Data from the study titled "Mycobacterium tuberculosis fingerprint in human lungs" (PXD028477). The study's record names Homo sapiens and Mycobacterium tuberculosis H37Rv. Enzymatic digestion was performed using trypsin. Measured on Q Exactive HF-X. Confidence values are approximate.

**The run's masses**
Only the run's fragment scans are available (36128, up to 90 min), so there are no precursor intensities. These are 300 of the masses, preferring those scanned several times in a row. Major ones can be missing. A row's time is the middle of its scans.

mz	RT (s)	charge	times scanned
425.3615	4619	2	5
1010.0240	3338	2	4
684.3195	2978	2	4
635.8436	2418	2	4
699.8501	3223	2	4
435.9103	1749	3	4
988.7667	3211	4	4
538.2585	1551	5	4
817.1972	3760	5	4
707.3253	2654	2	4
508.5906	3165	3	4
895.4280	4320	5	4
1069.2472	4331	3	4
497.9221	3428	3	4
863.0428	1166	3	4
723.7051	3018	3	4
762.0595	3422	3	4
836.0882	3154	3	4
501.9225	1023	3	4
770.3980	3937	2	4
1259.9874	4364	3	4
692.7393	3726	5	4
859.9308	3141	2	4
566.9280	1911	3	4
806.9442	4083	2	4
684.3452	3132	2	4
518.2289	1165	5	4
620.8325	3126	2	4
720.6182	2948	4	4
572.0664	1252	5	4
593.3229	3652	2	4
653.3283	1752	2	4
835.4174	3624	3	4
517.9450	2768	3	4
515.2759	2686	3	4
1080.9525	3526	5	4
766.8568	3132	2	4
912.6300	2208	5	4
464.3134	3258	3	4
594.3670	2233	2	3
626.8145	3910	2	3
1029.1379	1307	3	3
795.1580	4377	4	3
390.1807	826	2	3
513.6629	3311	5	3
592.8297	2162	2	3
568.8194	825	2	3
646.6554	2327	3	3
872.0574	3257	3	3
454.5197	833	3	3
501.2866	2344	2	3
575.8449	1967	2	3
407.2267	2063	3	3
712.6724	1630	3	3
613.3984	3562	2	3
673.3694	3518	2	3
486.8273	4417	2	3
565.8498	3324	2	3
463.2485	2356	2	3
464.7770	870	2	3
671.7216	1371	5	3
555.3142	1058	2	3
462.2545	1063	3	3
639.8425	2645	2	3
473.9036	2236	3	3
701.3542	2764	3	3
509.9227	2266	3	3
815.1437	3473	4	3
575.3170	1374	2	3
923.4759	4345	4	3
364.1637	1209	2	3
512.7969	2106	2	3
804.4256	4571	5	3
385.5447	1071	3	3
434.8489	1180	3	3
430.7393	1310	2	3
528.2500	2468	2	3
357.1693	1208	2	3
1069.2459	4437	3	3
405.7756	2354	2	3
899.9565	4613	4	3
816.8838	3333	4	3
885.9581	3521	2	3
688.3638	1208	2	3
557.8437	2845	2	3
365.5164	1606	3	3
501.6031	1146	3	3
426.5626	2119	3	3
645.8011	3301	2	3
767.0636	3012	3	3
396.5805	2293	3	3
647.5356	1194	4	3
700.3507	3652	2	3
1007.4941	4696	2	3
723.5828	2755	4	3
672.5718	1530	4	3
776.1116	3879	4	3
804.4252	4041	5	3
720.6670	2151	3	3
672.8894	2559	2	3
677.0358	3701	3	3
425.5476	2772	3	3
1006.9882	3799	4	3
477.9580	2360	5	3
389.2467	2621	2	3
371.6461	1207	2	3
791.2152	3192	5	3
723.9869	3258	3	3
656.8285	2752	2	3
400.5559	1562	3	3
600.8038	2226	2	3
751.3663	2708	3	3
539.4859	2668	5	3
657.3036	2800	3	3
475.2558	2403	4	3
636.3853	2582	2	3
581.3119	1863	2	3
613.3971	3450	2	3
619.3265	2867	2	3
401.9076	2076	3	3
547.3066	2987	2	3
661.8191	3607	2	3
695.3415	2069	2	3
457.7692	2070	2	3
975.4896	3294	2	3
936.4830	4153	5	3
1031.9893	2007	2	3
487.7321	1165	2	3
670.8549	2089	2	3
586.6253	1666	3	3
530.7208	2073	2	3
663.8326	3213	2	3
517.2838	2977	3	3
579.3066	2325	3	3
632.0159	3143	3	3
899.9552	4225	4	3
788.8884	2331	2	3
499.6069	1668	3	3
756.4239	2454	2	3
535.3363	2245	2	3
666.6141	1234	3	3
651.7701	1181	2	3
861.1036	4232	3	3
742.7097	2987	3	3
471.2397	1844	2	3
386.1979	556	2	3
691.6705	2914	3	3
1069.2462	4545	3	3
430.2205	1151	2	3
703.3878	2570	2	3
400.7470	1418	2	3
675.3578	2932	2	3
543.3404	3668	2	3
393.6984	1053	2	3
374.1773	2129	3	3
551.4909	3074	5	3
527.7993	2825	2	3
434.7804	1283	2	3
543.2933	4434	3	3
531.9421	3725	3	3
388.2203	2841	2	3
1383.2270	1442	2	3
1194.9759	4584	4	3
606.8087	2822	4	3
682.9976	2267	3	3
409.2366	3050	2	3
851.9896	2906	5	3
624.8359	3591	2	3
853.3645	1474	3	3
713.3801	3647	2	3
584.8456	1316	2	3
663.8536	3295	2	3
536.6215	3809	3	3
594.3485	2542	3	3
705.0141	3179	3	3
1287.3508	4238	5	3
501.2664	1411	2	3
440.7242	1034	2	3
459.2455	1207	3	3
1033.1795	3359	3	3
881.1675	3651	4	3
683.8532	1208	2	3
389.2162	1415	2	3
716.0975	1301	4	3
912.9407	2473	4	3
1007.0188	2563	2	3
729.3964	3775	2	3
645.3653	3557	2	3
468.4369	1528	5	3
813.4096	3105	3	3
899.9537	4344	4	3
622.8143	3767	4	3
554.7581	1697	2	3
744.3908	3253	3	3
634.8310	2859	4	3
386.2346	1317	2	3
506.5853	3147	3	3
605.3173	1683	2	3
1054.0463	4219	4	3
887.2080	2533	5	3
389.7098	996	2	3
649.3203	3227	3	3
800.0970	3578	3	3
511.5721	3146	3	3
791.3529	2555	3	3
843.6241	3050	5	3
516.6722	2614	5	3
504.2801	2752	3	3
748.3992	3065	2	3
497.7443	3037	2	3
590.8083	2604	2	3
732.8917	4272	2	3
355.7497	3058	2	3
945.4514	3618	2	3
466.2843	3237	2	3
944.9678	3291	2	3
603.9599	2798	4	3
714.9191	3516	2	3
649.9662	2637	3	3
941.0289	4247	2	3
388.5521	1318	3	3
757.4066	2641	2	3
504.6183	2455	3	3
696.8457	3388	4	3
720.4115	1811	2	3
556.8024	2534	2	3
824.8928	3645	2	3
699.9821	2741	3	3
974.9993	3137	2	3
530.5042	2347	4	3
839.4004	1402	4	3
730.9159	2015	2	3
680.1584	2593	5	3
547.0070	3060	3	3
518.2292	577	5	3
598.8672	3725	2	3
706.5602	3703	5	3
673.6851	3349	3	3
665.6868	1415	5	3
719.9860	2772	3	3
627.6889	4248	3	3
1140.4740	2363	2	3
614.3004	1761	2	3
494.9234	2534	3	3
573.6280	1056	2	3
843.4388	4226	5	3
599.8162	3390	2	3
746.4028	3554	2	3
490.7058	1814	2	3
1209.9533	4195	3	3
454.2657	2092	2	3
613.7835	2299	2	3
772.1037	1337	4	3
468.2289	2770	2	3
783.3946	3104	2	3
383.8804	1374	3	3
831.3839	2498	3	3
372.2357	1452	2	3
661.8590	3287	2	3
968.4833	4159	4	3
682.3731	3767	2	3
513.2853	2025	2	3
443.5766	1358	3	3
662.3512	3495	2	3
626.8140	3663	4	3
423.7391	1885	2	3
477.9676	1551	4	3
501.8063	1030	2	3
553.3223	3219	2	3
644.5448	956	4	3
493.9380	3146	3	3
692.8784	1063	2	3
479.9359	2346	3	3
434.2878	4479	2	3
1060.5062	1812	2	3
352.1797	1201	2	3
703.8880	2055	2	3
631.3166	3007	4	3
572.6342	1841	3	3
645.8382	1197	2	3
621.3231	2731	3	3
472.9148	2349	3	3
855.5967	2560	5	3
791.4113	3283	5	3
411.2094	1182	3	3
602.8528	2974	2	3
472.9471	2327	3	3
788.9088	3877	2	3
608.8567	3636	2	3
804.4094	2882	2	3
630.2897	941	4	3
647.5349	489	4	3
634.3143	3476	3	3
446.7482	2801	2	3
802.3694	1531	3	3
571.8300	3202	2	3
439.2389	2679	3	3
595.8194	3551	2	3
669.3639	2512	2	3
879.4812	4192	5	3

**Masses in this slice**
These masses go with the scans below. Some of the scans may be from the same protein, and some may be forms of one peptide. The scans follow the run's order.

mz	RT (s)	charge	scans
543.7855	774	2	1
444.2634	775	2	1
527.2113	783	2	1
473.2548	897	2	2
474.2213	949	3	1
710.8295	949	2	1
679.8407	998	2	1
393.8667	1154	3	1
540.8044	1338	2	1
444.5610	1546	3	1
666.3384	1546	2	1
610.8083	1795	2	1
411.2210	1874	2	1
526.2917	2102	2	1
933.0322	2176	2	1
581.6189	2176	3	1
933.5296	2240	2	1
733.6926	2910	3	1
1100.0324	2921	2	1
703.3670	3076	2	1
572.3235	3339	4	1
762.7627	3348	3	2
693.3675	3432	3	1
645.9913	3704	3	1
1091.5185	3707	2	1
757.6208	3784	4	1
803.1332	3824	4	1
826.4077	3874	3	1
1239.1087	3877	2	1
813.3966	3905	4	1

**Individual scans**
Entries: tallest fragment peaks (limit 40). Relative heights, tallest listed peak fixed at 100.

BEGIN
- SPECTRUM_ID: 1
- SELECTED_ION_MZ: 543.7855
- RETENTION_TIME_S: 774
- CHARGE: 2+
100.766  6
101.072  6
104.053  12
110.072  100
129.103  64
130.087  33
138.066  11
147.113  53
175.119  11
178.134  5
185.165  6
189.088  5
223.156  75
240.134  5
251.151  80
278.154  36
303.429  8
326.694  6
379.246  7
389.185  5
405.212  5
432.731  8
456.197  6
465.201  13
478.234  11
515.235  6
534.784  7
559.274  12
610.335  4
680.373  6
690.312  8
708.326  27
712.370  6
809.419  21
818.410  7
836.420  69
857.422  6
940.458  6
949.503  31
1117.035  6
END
Peak identities: {"147.113": "y1", "278.154": "y2", "478.234": "y4", "708.326": "y6", "836.420": "y7", "949.503": "y8", "251.151": "b2", "379.246": "b3", "680.373": "b6", "809.419": "b7", "405.212": "b7^2", "940.458": "b8", "129.103": "y1-18", "130.087": "y1-17", "389.185": "y3-18", "690.312": "y6-18", "818.410": "y7-18", "223.156": "a2", "534.784": "p-18^2", "104.053": "Imm-M", "110.072": "Imm-H"}
Leading candidate: HLKTEAEMK [0.99]

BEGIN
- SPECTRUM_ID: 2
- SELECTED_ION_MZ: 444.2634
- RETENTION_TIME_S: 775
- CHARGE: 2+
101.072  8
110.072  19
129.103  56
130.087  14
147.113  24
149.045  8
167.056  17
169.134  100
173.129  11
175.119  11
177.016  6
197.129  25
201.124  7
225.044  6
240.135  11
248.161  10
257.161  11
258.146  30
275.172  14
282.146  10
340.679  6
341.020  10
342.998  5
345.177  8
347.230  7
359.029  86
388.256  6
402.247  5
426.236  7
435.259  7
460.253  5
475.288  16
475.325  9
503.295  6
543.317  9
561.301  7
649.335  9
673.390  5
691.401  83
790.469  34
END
Peak identities: {"147.113": "y1", "248.161": "y2", "347.230": "y3", "475.325": "y4", "691.401": "y6", "790.469": "y7", "197.129": "b2", "129.103": "y1-18", "130.087": "y1-17", "673.390": "y6-18", "169.134": "a2", "435.259": "p-18^2", "173.129": "VT-28 internal", "201.124": "VT internal", "240.135": "EK-18 internal", "258.146": "EK internal", "345.177": "SEK internal"}
Leading candidate: PVSEKVTK [0.99]

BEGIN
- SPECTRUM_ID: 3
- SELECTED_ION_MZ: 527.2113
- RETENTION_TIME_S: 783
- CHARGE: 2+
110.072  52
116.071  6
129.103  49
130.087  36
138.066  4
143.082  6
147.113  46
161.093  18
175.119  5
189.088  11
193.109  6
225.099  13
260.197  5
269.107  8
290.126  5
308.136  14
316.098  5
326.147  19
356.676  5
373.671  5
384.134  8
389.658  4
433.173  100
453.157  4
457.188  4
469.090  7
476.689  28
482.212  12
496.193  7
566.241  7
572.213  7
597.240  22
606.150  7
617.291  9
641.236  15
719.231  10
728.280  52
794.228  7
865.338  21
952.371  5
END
Peak identities: {"147.113": "y1", "260.197": "y2", "482.212": "y3", "597.240": "y4", "728.280": "y5", "865.338": "y6", "433.173": "y6^2", "952.371": "y7", "476.689": "y7^2", "189.088": "b2", "326.147": "b3", "457.188": "b4", "572.213": "b5", "794.228": "b6", "129.103": "y1-18", "130.087": "y1-17", "308.136": "b3-18", "161.093": "a2", "225.099": "SH internal", "269.107": "HM internal", "384.134": "HMD internal", "469.090": "MDC[+119.0041] internal", "606.150": "HMDC[+119.0041] internal", "110.072": "Imm-H"}
Leading candidate: TSHMDC[+119.0041]IK [0.90]

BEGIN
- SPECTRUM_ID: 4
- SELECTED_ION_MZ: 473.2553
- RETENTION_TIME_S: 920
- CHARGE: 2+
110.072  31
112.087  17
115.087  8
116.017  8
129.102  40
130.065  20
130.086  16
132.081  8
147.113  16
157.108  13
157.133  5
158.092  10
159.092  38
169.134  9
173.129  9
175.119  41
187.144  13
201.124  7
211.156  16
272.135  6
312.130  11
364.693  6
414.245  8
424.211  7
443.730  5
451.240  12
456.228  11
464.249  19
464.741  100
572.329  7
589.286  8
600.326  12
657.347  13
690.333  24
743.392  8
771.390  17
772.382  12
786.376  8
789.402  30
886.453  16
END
Peak identities: {"175.119": "y1", "589.286": "y5", "690.333": "y6", "789.402": "y7", "414.245": "b4", "600.326": "b5", "657.347": "b6", "771.390": "b7", "157.108": "y1-18", "158.092": "y1-17", "272.135": "y2-17", "572.329": "a5", "743.392": "a7", "464.249": "p-18^2", "464.741": "p-17^2", "173.129": "VT-28 internal", "201.124": "VT internal", "112.087": "Imm-R-17", "159.092": "Imm-W"}
Leading candidate: RVTGWGNR [0.99]

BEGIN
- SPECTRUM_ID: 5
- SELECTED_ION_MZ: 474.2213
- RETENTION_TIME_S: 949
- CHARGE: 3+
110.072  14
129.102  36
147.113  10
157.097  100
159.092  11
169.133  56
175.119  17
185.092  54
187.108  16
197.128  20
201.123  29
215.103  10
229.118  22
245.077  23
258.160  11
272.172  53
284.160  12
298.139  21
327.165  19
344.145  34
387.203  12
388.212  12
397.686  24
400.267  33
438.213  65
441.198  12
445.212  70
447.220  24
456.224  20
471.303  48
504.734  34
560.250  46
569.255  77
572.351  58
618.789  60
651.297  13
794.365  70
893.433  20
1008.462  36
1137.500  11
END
Peak identities: {"175.119": "y1", "272.172": "y2", "400.267": "y3", "471.303": "y4", "572.351": "y5", "794.365": "y6", "397.686": "y6^2", "893.433": "y7", "447.220": "y7^2", "1008.462": "y8", "504.734": "y8^2", "1137.500": "y9", "569.255": "y9^2", "618.789": "y10^2", "445.212": "y11^3", "185.092": "b2", "284.160": "b3", "438.213": "y7-18^2", "560.250": "y9-18^2", "157.097": "a2", "169.133": "PV-28 internal", "187.108": "DV-28 internal", "197.128": "PV internal", "201.123": "VE-28 internal", "215.103": "DV internal", "229.118": "VE internal", "245.077": "ED internal", "344.145": "VED internal", "441.198": "PVED internal"}
Leading candidate: SPVEDVC[+119.0041]TAKPR [0.90]

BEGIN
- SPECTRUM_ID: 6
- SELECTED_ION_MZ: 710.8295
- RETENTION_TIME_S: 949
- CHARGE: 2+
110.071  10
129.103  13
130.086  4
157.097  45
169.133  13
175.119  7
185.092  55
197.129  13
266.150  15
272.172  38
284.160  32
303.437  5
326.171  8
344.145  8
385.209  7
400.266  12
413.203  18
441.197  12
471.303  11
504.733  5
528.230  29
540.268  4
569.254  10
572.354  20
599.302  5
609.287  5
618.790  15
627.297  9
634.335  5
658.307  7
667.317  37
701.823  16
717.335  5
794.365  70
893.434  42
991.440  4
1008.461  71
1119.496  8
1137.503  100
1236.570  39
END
The same neutral mass as scan 5, in a different charge state and at about the same time. Recurring here: scan 5's y5, y6, y7, y8, y8^2, y9, y9^2 and y10^2.
Peak identities: {"175.119": "y1", "272.172": "y2", "400.266": "y3", "471.303": "y4", "572.354": "y5", "794.365": "y6", "893.434": "y7", "1008.461": "y8", "504.733": "y8^2", "1137.503": "y9", "569.254": "y9^2", "1236.570": "y10", "618.790": "y10^2", "667.317": "y11^2", "185.092": "b2", "284.160": "b3", "413.203": "b4", "528.230": "b5", "627.297": "b6", "991.440": "y8-17", "1119.496": "y9-18", "658.307": "y11-18^2", "266.150": "b3-18", "609.287": "b6-18", "157.097": "a2", "385.209": "a4", "599.302": "a6", "701.823": "p-18^2", "169.133": "PV-28 internal", "197.129": "PV internal", "326.171": "PVE internal", "344.145": "VED internal", "441.197": "PVED internal", "540.268": "PVEDV internal"}
Leading candidate: SPVEDVC[+119.0041]TAKPR [0.90]

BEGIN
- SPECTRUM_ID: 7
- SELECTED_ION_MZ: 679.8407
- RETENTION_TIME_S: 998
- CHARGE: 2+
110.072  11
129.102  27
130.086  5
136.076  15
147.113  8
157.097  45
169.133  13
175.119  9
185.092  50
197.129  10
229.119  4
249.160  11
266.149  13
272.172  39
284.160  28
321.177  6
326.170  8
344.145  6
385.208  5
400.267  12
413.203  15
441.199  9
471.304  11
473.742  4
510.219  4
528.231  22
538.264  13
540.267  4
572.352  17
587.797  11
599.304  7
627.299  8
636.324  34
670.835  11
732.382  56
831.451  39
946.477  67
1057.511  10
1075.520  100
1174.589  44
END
Relative to scan 5, this peptide measures about 61.98 Da lighter. Recurring here: scan 5's b2, b3, y1, y2, y3, y4 and y5. Shifted by that mass, divided by the ion's charge: that scan's y6 to 732.382, y7 to 831.451, y8 to 946.477, y8^2 to 473.742, y9 to 1075.520.
Peak identities: {"175.119": "y1", "272.172": "y2", "400.267": "y3", "471.304": "y4", "572.352": "y5", "732.382": "y6", "831.451": "y7", "946.477": "y8", "473.742": "y8^2", "1075.520": "y9", "538.264": "y9^2", "1174.589": "y10", "587.797": "y10^2", "636.324": "y11^2", "185.092": "b2", "284.160": "b3", "413.203": "b4", "528.231": "b5", "627.299": "b6", "1057.511": "y9-18", "266.149": "b3-18", "510.219": "b5-18", "157.097": "a2", "385.208": "a4", "599.304": "a6", "670.835": "p-18^2", "169.133": "PV-28 internal", "197.129": "PV internal", "229.119": "VE internal", "326.170": "PVE internal", "344.145": "VED internal", "441.199": "PVED internal", "540.267": "PVEDV internal"}
Leading candidate: SPVEDVC[+57.0215]TAKPR [0.99]

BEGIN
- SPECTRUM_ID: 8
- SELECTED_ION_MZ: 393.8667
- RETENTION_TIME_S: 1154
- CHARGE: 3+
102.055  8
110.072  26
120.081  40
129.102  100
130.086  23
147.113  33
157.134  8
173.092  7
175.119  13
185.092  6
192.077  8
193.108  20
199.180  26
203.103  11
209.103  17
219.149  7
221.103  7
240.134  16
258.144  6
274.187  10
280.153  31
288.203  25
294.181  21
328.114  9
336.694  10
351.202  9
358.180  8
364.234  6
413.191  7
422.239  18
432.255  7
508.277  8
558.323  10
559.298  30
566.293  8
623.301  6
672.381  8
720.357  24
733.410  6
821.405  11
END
Peak identities: {"147.113": "y1", "294.181": "y2", "508.277": "y4", "623.301": "y5", "720.357": "y6", "821.405": "y7", "129.102": "y1-18", "130.086": "y1-17", "203.103": "a2", "328.114": "PDD internal", "102.055": "Imm-E", "120.081": "Imm-F"}
Leading candidate: TEKTPDDVFK [0.99]
Source protein: Glutamine synthetase (glnA1, P9WN39, Mycobacterium tuberculosis)
Looks chimeric with: ILHAGFK [z=2] - y3 351.202, b3 364.234, y4 422.239, y5 559.298, y6 672.381

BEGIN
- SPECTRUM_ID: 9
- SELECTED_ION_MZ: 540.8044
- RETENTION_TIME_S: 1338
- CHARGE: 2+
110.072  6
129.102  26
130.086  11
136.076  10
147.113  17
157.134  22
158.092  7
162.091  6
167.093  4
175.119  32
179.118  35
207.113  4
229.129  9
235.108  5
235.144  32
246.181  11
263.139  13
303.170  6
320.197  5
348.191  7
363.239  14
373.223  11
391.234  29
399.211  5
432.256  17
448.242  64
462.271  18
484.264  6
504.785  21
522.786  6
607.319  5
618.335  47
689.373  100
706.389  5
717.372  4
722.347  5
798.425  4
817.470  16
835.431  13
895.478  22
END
Peak identities: {"147.113": "y1", "246.181": "y2", "399.211": "y6^2", "484.264": "y8^2", "607.319": "b5", "706.389": "b6", "835.431": "b7", "129.102": "y1-18", "130.086": "y1-17", "110.072": "Imm-H"}
Leading candidate: IGLH[+57.0215]EVEVK [0.35] / IGLHE[+57.0215]VEVK [0.05]
The fragments leave the site open.

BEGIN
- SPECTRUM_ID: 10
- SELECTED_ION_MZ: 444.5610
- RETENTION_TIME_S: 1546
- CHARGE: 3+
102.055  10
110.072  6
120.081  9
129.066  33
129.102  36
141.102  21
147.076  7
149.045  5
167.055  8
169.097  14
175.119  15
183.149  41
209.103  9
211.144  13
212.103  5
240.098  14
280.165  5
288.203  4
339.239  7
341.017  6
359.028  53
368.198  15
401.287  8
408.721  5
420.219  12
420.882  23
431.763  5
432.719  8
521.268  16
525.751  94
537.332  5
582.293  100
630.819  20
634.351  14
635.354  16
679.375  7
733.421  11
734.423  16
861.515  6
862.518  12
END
Peak identities: {"175.119": "y1", "368.198": "y6^2", "432.719": "y7^2", "525.751": "y9^2", "582.293": "y10^2", "630.819": "y11^2", "420.882": "y11^3", "169.097": "b2", "141.102": "a2", "129.066": "GA internal", "183.149": "PL-28 internal", "211.144": "PL internal", "102.055": "Imm-E", "120.081": "Imm-F"}
Leading candidate: APLGEEFREGAR [0.99]

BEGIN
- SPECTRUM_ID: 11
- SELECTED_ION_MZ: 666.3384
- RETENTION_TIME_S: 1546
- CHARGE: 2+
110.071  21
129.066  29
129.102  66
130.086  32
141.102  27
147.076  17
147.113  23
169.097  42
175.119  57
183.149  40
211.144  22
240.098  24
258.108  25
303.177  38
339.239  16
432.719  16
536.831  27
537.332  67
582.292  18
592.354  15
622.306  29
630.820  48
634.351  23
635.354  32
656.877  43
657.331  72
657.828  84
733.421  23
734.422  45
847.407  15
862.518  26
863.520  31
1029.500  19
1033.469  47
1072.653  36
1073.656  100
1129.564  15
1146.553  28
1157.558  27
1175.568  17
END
Same neutral mass as scan 10, at another charge and at about the same time. Shared peaks include that scan's b2, y1, y7^2, y10^2 and y11^2.
Peak identities: {"175.119": "y1", "303.177": "y3", "432.719": "y7^2", "582.292": "y10^2", "630.820": "y11^2", "169.097": "b2", "1029.500": "b9", "1157.558": "b11", "847.407": "y7-17", "1033.469": "y9-17", "1146.553": "y10-17", "622.306": "y11-17^2", "141.102": "a2", "1129.564": "a11", "657.331": "p-18^2", "657.828": "p-17^2", "129.066": "GA internal", "183.149": "PL-28 internal", "211.144": "PL internal", "240.098": "EGA-18 internal", "258.108": "EGA internal"}
Leading candidate: APLGEEFREGAR [0.90]

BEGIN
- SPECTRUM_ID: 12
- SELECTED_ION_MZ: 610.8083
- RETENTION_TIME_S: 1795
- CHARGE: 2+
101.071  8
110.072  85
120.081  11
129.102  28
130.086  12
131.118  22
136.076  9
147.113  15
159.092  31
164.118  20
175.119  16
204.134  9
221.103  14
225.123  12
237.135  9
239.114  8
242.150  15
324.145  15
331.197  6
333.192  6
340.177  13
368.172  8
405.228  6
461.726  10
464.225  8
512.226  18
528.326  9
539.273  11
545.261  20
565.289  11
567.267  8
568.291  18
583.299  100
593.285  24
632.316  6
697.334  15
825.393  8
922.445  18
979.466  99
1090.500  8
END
Peak identities: {"175.119": "y1", "405.228": "y3", "568.291": "y4", "697.334": "y5", "825.393": "y6", "922.445": "y7", "461.726": "y7^2", "979.466": "y8", "242.150": "b2", "1090.500": "y9-17", "545.261": "y9-18^2", "225.123": "b2-17", "101.071": "Imm-Q", "136.076": "Imm-Y"}
Leading candidate: IQGPQEYMVR [0.99]

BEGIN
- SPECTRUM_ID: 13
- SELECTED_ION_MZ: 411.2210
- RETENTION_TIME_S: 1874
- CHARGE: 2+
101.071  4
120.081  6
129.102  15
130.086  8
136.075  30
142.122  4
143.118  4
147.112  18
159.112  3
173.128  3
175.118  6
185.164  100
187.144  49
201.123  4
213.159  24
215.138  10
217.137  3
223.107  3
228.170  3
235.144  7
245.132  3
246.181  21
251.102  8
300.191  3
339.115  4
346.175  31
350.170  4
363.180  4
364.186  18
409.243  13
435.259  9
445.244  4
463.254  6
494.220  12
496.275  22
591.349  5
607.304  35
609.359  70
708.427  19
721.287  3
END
Peak identities: {"175.118": "y1", "363.180": "y3", "494.220": "y4", "607.304": "y5", "215.138": "b2", "187.144": "a2"}
Leading candidate: TILMMGR [0.75]
Source protein: Elongation factor 2 (EEF2, P13639), if the peptide is right

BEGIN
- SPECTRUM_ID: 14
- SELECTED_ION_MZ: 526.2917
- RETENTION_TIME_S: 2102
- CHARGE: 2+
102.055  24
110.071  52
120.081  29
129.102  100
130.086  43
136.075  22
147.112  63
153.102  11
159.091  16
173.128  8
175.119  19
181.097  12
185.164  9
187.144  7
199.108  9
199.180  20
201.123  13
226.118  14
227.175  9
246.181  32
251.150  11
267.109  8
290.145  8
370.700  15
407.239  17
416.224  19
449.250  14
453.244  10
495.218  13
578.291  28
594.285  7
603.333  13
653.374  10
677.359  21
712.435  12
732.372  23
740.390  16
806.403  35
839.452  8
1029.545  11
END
Peak identities: {"147.112": "y1", "246.181": "y2", "603.333": "y5", "740.390": "y6", "370.700": "y6^2", "199.108": "b2", "449.250": "b4", "578.291": "b5", "677.359": "b6", "806.403": "b7", "453.244": "b8^2", "129.102": "y1-18", "130.086": "y1-17", "181.097": "b2-18", "251.150": "LH internal", "267.109": "HE internal", "495.218": "HEVE internal", "102.055": "Imm-E", "110.071": "Imm-H"}
Leading candidate: [+27.9949]-IGLHEVEVK [0.85]

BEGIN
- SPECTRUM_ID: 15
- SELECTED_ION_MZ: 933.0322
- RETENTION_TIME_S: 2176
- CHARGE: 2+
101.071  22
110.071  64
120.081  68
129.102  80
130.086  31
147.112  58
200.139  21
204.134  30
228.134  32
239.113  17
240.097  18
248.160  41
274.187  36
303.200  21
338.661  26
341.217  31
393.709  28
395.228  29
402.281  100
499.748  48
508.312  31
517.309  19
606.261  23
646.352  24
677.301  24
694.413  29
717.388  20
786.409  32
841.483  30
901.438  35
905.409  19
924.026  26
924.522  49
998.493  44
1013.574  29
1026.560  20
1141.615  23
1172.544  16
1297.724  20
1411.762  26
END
Peak identities: {"147.112": "y1", "204.134": "y2", "303.200": "y3", "1013.574": "y10", "1141.615": "y11", "1297.724": "y13", "1411.762": "y14", "228.134": "b2", "341.217": "b3", "129.102": "y1-18", "130.086": "y1-17", "101.071": "a1", "200.139": "a2", "924.026": "p-18^2", "924.522": "p-17^2"}
Leading candidate: QVLLNGVQPSRADALVGK [0.99]

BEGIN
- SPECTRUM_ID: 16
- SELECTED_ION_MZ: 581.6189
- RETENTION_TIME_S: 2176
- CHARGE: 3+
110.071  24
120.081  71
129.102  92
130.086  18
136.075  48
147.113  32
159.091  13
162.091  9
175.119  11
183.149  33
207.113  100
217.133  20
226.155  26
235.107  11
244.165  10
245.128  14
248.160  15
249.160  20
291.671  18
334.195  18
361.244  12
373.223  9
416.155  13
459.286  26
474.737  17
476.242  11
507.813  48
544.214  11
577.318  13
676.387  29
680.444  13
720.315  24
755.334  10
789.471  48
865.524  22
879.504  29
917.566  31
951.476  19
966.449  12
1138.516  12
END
Peak identities: {"175.119": "y1", "1138.516": "y9", "249.160": "a2", "136.075": "Imm-Y", "159.091": "Imm-W"}
Leading candidate: YLAEKYEWDVAEAR [0.60]
Source protein: Elongation factor 2 (EEF2, P13639), if the peptide is right

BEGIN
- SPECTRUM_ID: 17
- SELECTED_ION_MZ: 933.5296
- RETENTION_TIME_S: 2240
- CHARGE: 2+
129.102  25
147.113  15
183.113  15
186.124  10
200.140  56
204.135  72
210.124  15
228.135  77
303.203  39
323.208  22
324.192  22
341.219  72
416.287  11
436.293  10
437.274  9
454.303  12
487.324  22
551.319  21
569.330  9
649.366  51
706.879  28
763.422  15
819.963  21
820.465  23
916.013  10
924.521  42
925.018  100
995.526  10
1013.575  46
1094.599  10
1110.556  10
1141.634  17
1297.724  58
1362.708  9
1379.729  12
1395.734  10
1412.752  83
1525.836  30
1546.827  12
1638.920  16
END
Relative to scan 15, the neutral mass is about 0.99 Da heavier. Recurring here: that scan's b2, b3, y1, y2, y3, y10, y11 and y13. Moved by the same mass: scan 15's y14 to 1412.752.
Peak identities: {"147.113": "y1", "204.135": "y2", "303.203": "y3", "416.287": "y4", "487.324": "y5", "1013.575": "y10", "1141.634": "y11", "1297.724": "y13", "649.366": "y13^2", "1412.752": "y14", "706.879": "y14^2", "1525.836": "y15", "763.422": "y15^2", "1638.920": "y16", "819.963": "y16^2", "228.135": "b2", "341.219": "b3", "454.303": "b4", "569.330": "b5", "1379.729": "b13", "129.102": "y1-18", "186.124": "y2-18", "1395.734": "y14-17", "210.124": "b2-18", "323.208": "b3-18", "324.192": "b3-17", "436.293": "b4-18", "437.274": "b4-17", "551.319": "b5-18", "1362.708": "b13-17", "1546.827": "b15-17", "200.140": "a2", "924.521": "p-18^2", "925.018": "p-17^2", "820.465": "y16^2 M+1"}
Leading candidate: QVLLN[+0.9840]GVQPSRADALVGK [0.99]

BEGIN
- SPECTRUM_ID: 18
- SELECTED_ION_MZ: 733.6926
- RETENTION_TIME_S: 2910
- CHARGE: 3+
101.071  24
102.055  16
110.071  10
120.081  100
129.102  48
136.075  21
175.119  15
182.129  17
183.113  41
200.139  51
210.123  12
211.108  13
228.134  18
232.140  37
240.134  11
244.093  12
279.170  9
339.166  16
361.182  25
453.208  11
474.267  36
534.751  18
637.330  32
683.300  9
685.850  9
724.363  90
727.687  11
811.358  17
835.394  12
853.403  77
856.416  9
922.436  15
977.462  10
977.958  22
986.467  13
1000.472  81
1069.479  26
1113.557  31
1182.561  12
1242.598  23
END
Peak identities: {"175.119": "y1", "232.140": "y2", "361.182": "y3", "474.267": "y4", "637.330": "y5", "724.363": "y6", "853.403": "y7", "1000.472": "y8", "1113.557": "y9", "1242.598": "y10", "685.850": "y11^2", "922.436": "y15^2", "986.467": "y16^2", "228.134": "b2", "835.394": "y7-18", "856.416": "y14-17^2", "977.462": "y16-18^2", "977.958": "y16-17^2", "210.123": "b2-18", "211.108": "b2-17", "339.166": "b3-17", "453.208": "b4-18", "683.300": "b6-17", "811.358": "b7-18", "1069.479": "b9-17", "534.751": "b9-18^2", "1182.561": "b10-17", "101.071": "a1", "200.139": "a2", "727.687": "p-18^3", "244.093": "QD internal", "102.055": "Imm-E", "120.081": "Imm-F", "136.075": "Imm-Y"}
Leading candidate: QVQDQTEKELFESYIEGR [0.99]

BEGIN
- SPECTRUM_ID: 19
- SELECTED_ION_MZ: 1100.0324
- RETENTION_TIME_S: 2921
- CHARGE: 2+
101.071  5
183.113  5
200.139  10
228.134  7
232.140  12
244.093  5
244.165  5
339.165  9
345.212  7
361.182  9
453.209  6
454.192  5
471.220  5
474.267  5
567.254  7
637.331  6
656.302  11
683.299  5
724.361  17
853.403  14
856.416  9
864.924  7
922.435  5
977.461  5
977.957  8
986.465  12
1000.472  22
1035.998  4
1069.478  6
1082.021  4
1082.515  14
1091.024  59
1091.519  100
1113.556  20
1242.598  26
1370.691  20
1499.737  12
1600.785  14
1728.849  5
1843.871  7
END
Same neutral mass as scan 18, in a different charge state and at about the same time. Recurring here: scan 18's y5, y6, y7, y8, y9, y10, y15^2 and y16^2.
Peak identities: {"232.140": "y2", "361.182": "y3", "474.267": "y4", "637.331": "y5", "724.361": "y6", "853.403": "y7", "1000.472": "y8", "1113.556": "y9", "1242.598": "y10", "1370.691": "y11", "1499.737": "y12", "1600.785": "y13", "1728.849": "y14", "864.924": "y14^2", "1843.871": "y15", "922.435": "y15^2", "986.465": "y16^2", "1035.998": "y17^2", "228.134": "b2", "471.220": "b4", "856.416": "y14-17^2", "977.461": "y16-18^2", "977.957": "y16-17^2", "339.165": "b3-17", "453.209": "b4-18", "454.192": "b4-17", "683.299": "b6-17", "1069.478": "b9-17", "101.071": "a1", "200.139": "a2", "1091.024": "p-18^2", "1091.519": "p-17^2", "244.093": "QD internal"}
Leading candidate: QVQDQTEKELFESYIEGR [0.99]

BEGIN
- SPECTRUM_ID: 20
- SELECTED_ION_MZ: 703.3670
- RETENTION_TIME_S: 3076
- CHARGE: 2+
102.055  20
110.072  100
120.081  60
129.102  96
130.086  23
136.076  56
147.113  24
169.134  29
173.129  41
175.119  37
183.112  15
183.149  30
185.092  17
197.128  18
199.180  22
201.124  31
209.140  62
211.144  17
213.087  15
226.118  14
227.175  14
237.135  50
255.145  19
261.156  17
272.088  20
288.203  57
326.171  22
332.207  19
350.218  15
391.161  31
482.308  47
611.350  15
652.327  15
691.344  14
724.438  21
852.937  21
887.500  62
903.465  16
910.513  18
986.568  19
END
Peak identities: nothing assigned
Leading candidate: no confident match

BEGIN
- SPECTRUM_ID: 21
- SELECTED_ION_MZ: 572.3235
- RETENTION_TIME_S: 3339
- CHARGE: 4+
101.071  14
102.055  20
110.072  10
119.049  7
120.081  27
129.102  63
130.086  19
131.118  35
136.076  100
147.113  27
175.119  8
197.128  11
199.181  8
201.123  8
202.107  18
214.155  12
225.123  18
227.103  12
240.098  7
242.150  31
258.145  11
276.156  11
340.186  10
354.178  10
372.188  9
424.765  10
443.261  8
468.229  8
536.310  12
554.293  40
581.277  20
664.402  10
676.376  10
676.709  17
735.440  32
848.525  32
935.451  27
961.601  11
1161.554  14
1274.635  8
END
Peak identities: {"147.113": "y1", "276.156": "y2", "536.310": "y4", "664.402": "y5", "735.440": "y6", "848.525": "y7", "424.765": "y7^2", "961.601": "y8", "242.150": "b2", "129.102": "y1-18", "130.086": "y1-17", "258.145": "y2-18", "225.123": "b2-17", "214.155": "a2", "101.071": "Imm-Q", "102.055": "Imm-E", "120.081": "Imm-F"}
Leading candidate: LQQLEDKLNNELLAKFLEK [0.90]

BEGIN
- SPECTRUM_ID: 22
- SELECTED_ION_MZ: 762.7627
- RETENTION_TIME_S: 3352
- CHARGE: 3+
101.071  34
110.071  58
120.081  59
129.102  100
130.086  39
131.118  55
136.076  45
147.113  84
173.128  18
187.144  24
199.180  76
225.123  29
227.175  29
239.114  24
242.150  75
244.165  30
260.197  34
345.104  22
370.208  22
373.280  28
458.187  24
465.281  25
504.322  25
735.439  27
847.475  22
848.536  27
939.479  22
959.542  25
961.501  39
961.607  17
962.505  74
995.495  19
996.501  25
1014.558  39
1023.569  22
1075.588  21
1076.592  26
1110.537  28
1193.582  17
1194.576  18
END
Same neutral mass as scan 21, in a different charge state and at about the same time. Recurring here: scan 21's b2, y1, y6 and y8.
Peak identities: {"147.113": "y1", "735.439": "y6", "961.607": "y8", "242.150": "b2", "370.208": "b3", "129.102": "y1-18", "130.086": "y1-17", "1014.558": "y17-17^2", "225.123": "b2-17", "465.281": "b4-18", "101.071": "Imm-Q", "120.081": "Imm-F"}
Leading candidate: LQQLEDKLNNELLAKFLEK [0.90]

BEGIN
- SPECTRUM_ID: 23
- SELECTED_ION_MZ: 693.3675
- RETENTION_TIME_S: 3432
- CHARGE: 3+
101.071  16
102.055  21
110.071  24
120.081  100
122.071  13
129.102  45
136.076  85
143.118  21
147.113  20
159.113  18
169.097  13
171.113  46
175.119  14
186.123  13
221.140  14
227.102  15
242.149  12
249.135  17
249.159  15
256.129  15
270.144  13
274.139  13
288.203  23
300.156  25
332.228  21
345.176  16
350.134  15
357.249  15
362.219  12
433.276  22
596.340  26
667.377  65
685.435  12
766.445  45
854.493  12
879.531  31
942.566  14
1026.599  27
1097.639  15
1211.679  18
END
Peak identities: {"147.113": "y1", "332.228": "y2", "433.276": "y3", "596.340": "y4", "667.377": "y5", "766.445": "y6", "879.531": "y7", "1026.599": "y8", "1097.639": "y9", "1211.679": "y10", "171.113": "b2", "300.156": "b3", "129.102": "y1-18", "143.118": "a2", "242.149": "LQ internal", "350.134": "GEY internal", "101.071": "Imm-Q", "102.055": "Imm-E", "120.081": "Imm-F", "136.076": "Imm-Y"}
Leading candidate: LGEYYLQNAFLVAYTK[+57.0215]K [0.90]

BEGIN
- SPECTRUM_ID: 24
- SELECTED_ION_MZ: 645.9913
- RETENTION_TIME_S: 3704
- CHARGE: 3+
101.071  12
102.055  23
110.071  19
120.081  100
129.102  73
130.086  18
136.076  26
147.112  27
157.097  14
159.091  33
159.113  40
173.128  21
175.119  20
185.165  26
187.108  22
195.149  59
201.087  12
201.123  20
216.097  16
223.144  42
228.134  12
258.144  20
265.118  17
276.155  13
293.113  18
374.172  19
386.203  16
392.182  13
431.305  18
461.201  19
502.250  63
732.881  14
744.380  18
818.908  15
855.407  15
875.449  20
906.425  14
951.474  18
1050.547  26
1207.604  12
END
Peak identities: {"147.112": "y1", "276.155": "y2", "502.250": "y4", "744.380": "y6", "293.113": "b2", "392.182": "b3", "129.102": "y1-18", "130.086": "y1-17", "258.144": "y2-18", "855.407": "y7-17", "374.172": "b3-18", "102.055": "a1", "265.118": "a2", "461.201": "PSFE internal", "101.071": "Imm-Q", "120.081": "Imm-F", "136.076": "Imm-Y"}
Leading candidate: EYVLPSFEVQLEPEEK [0.90]

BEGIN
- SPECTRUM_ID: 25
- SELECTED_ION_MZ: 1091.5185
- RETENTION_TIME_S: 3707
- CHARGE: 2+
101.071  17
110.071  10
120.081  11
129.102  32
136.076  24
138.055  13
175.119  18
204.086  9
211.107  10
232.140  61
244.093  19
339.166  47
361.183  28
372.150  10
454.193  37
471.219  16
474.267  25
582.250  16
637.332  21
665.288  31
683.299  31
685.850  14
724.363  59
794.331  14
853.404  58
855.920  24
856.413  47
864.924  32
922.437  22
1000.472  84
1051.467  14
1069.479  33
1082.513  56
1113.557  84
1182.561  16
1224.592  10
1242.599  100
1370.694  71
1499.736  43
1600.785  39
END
Compared with scan 19, the neutral mass is about 17.03 Da lighter. Shared peaks include that scan's y8, y9, y10, y11, y12, y13, y14^2 and y15^2. Moved by the same mass: that scan's b2 to 211.107, b4 to 454.193.
Peak identities: {"175.119": "y1", "232.140": "y2", "361.183": "y3", "474.267": "y4", "637.332": "y5", "724.363": "y6", "853.404": "y7", "1000.472": "y8", "1113.557": "y9", "1242.599": "y10", "1370.694": "y11", "685.850": "y11^2", "1499.736": "y12", "1600.785": "y13", "864.924": "y14^2", "922.437": "y15^2", "211.107": "b2", "339.166": "b3", "454.193": "b4", "582.250": "b5", "683.299": "b6", "1069.479": "b9", "1182.561": "b10", "1224.592": "y10-18", "855.920": "y14-18^2", "856.413": "y14-17^2", "665.288": "b6-18", "794.331": "b7-18", "1051.467": "b9-18", "1082.513": "p-18^2", "244.093": "QD internal", "372.150": "QDQ internal", "471.219": "VQDQ internal", "101.071": "Imm-Q", "120.081": "Imm-F", "136.076": "Imm-Y"}
Leading candidate: [-17.0265]-QVQDQTEKELFESYIEGR [0.99]

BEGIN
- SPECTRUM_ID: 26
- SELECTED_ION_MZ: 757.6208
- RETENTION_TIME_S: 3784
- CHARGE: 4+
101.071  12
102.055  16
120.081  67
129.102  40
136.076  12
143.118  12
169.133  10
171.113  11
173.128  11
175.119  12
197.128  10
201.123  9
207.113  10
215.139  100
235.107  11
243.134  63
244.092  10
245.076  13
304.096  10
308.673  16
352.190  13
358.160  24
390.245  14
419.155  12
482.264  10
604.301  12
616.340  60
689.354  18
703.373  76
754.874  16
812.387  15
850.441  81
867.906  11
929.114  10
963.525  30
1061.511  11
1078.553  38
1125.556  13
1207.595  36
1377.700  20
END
Peak identities: {"175.119": "y1", "390.245": "y3", "616.340": "y5", "308.673": "y5^2", "703.373": "y6", "352.190": "y6^2", "850.441": "y7", "963.525": "y8", "482.264": "y8^2", "1078.553": "y9", "1207.595": "y10", "604.301": "y10^2", "1377.700": "y12", "689.354": "y12^2", "754.874": "y13^2", "812.387": "y14^2", "1061.511": "y18^2", "1125.556": "y19^2", "929.114": "y24^3", "243.134": "b2", "358.160": "b3", "867.906": "y15-17^2", "215.139": "a2", "143.118": "GL-28 internal", "171.113": "GL internal", "207.113": "SF-28 internal", "235.107": "SF internal", "244.092": "QD internal", "245.076": "ED internal", "304.096": "DMG internal", "101.071": "Imm-Q", "102.055": "Imm-E", "120.081": "Imm-F"}
Leading candidate: IEDSFSVKEQLQDMGLEDLFSPEKSR [0.99]

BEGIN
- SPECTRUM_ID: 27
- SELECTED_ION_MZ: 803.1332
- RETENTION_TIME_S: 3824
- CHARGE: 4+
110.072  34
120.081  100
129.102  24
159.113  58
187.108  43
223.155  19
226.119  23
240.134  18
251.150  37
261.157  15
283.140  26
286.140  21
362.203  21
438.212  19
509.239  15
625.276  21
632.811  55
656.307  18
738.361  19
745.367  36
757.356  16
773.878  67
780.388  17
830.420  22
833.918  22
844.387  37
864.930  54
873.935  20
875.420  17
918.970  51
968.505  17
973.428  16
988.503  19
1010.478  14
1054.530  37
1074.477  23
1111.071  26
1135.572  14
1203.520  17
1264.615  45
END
Peak identities: {"261.157": "y2", "362.203": "y3", "509.239": "y4", "656.307": "y5", "757.356": "y6", "844.387": "y7", "973.428": "y8", "1074.477": "y9", "1203.520": "y10", "251.150": "b2", "625.276": "b5", "738.361": "b6", "875.420": "b7", "438.212": "b7^2", "988.503": "b8", "1135.572": "b9", "1264.615": "b10", "632.811": "b10^2", "745.367": "b12^2", "773.878": "b13^2", "830.420": "b14^2", "873.935": "b15^2", "129.102": "y1-18", "780.388": "y7-64", "1010.478": "y9-64", "864.930": "b15-18^2", "223.155": "a2", "226.119": "PQ internal", "283.140": "PQG internal", "110.072": "Imm-H", "120.081": "Imm-F"}
Leading candidate: HLQMDIHIFEPQGISFLETESTFM[+15.9949]TNK [0.99]

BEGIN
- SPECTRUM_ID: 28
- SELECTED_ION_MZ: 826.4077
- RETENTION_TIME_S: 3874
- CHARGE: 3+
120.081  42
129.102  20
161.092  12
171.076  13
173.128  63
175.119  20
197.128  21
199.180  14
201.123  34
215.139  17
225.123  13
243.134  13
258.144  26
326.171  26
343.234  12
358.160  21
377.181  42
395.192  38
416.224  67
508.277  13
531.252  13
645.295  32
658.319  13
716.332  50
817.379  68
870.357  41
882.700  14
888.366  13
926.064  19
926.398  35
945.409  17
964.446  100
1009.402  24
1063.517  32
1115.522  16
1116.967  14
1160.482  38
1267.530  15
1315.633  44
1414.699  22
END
Peak identities: {"175.119": "y1", "416.224": "y4", "531.252": "y5", "645.295": "y6", "716.332": "y7", "817.379": "y8", "964.446": "y9", "1063.517": "y10", "201.123": "b2", "258.144": "b3", "1315.633": "b12", "658.319": "b12^2", "1414.699": "b13", "173.128": "a2", "120.081": "Imm-F"}
Leading candidate: SLGISPFHEFAEVVFTANDSGPR [0.99]

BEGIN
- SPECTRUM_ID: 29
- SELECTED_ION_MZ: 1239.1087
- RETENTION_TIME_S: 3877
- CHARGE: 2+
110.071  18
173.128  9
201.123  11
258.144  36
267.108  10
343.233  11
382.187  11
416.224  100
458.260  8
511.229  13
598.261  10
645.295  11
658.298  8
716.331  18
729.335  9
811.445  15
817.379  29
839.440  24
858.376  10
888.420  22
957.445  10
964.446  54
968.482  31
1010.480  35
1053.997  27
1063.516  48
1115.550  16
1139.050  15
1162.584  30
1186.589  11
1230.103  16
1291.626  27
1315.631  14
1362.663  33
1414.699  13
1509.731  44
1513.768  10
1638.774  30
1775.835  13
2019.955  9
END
Same neutral mass as scan 28, in a different charge state and at about the same time. The peaks in common include that scan's b12, b13, y4, y6, y7, y8, y9 and y10.
Peak identities: {"416.224": "y4", "645.295": "y6", "716.331": "y7", "817.379": "y8", "964.446": "y9", "1063.516": "y10", "1162.584": "y11", "1291.626": "y12", "1362.663": "y13", "1509.731": "y14", "1638.774": "y15", "1775.835": "y16", "888.420": "y16^2", "2019.955": "y18", "1010.480": "y18^2", "1053.997": "y19^2", "1139.050": "y21^2", "201.123": "b2", "258.144": "b3", "458.260": "b5", "839.440": "b8", "968.482": "b9", "1115.550": "b10", "1186.589": "b11", "1315.631": "b12", "1414.699": "b13", "1513.768": "b14", "173.128": "a2", "811.445": "a8", "1230.103": "p-18^2", "267.108": "HE internal", "382.187": "PFH internal", "511.229": "PFHE internal", "658.298": "PFHEF internal", "729.335": "PFHEFA internal", "110.071": "Imm-H"}
Leading candidate: SLGISPFHEFAEVVFTANDSGPR [0.99]

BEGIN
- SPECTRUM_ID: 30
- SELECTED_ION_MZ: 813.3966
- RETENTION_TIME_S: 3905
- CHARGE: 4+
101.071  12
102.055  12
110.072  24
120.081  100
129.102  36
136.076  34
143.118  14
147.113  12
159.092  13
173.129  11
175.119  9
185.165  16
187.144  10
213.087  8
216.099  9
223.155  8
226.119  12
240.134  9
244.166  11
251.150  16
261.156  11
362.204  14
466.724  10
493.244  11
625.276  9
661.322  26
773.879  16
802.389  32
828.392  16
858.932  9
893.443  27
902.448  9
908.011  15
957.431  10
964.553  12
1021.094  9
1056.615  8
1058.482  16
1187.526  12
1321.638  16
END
Against scan 27, this peptide measures about 41.05 Da heavier. Recurring here: that scan's b2, b5, y2 and y3.
Peak identities: {"147.113": "y1", "261.156": "y2", "362.204": "y3", "493.244": "y4", "828.392": "y7", "957.431": "y8", "1058.482": "y9", "1187.526": "y10", "251.150": "b2", "625.276": "b5", "466.724": "b7^2", "1321.638": "b10", "661.322": "b10^2", "773.879": "b12^2", "802.389": "b13^2", "858.932": "b14^2", "902.448": "b15^2", "129.102": "y1-18", "893.443": "b15-18^2", "223.155": "a2", "216.099": "TN internal", "226.119": "PQ internal", "101.071": "Imm-Q", "102.055": "Imm-E", "110.072": "Imm-H", "120.081": "Imm-F"}
Leading candidate: HLQMDIH[+57.0215]IFEPQGISFLETESTFMTNK [0.70]

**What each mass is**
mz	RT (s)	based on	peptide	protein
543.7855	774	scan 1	HLKTEAEMK	-
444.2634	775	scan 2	PVSEKVTK	-
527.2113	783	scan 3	TSHMDC[+119.0041]IK	-
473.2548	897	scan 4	RVTGWGNR	-
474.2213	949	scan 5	SPVEDVC[+119.0041]TAKPR	-
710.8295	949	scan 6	SPVEDVC[+119.0041]TAKPR	-
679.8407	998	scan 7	SPVEDVC[+57.0215]TAKPR	-
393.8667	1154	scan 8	TEKTPDDVFK	glnA1
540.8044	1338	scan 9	IGLH[+57.0215]EVEVK (only a guess)	-
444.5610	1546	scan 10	APLGEEFREGAR	-
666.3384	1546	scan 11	APLGEEFREGAR	-
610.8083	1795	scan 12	IQGPQEYMVR	-
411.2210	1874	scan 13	TILMMGR (uncertain)	EEF2, if the peptide is right
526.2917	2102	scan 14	[+27.9949]-IGLHEVEVK	-
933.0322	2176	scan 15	QVLLNGVQPSRADALVGK	-
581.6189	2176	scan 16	YLAEKYEWDVAEAR (uncertain)	EEF2, if the peptide is right
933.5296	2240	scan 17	QVLLN[+0.9840]GVQPSRADALVGK	-
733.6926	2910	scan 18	QVQDQTEKELFESYIEGR	-
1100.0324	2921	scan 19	QVQDQTEKELFESYIEGR	-
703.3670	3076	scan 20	unassigned	-
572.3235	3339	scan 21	LQQLEDKLNNELLAKFLEK	-
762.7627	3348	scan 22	LQQLEDKLNNELLAKFLEK	-
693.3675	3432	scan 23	LGEYYLQNAFLVAYTK[+57.0215]K	-
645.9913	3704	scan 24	EYVLPSFEVQLEPEEK	-
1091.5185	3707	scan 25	[-17.0265]-QVQDQTEKELFESYIEGR	-
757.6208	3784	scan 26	IEDSFSVKEQLQDMGLEDLFSPEKSR	-
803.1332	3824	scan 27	HLQMDIHIFEPQGISFLETESTFM[+15.9949]TNK	-
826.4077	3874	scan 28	SLGISPFHEFAEVVFTANDSGPR	-
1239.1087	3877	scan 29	SLGISPFHEFAEVVFTANDSGPR	-
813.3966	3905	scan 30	HLQMDIH[+57.0215]IFEPQGISFLETESTFMTNK (uncertain)	-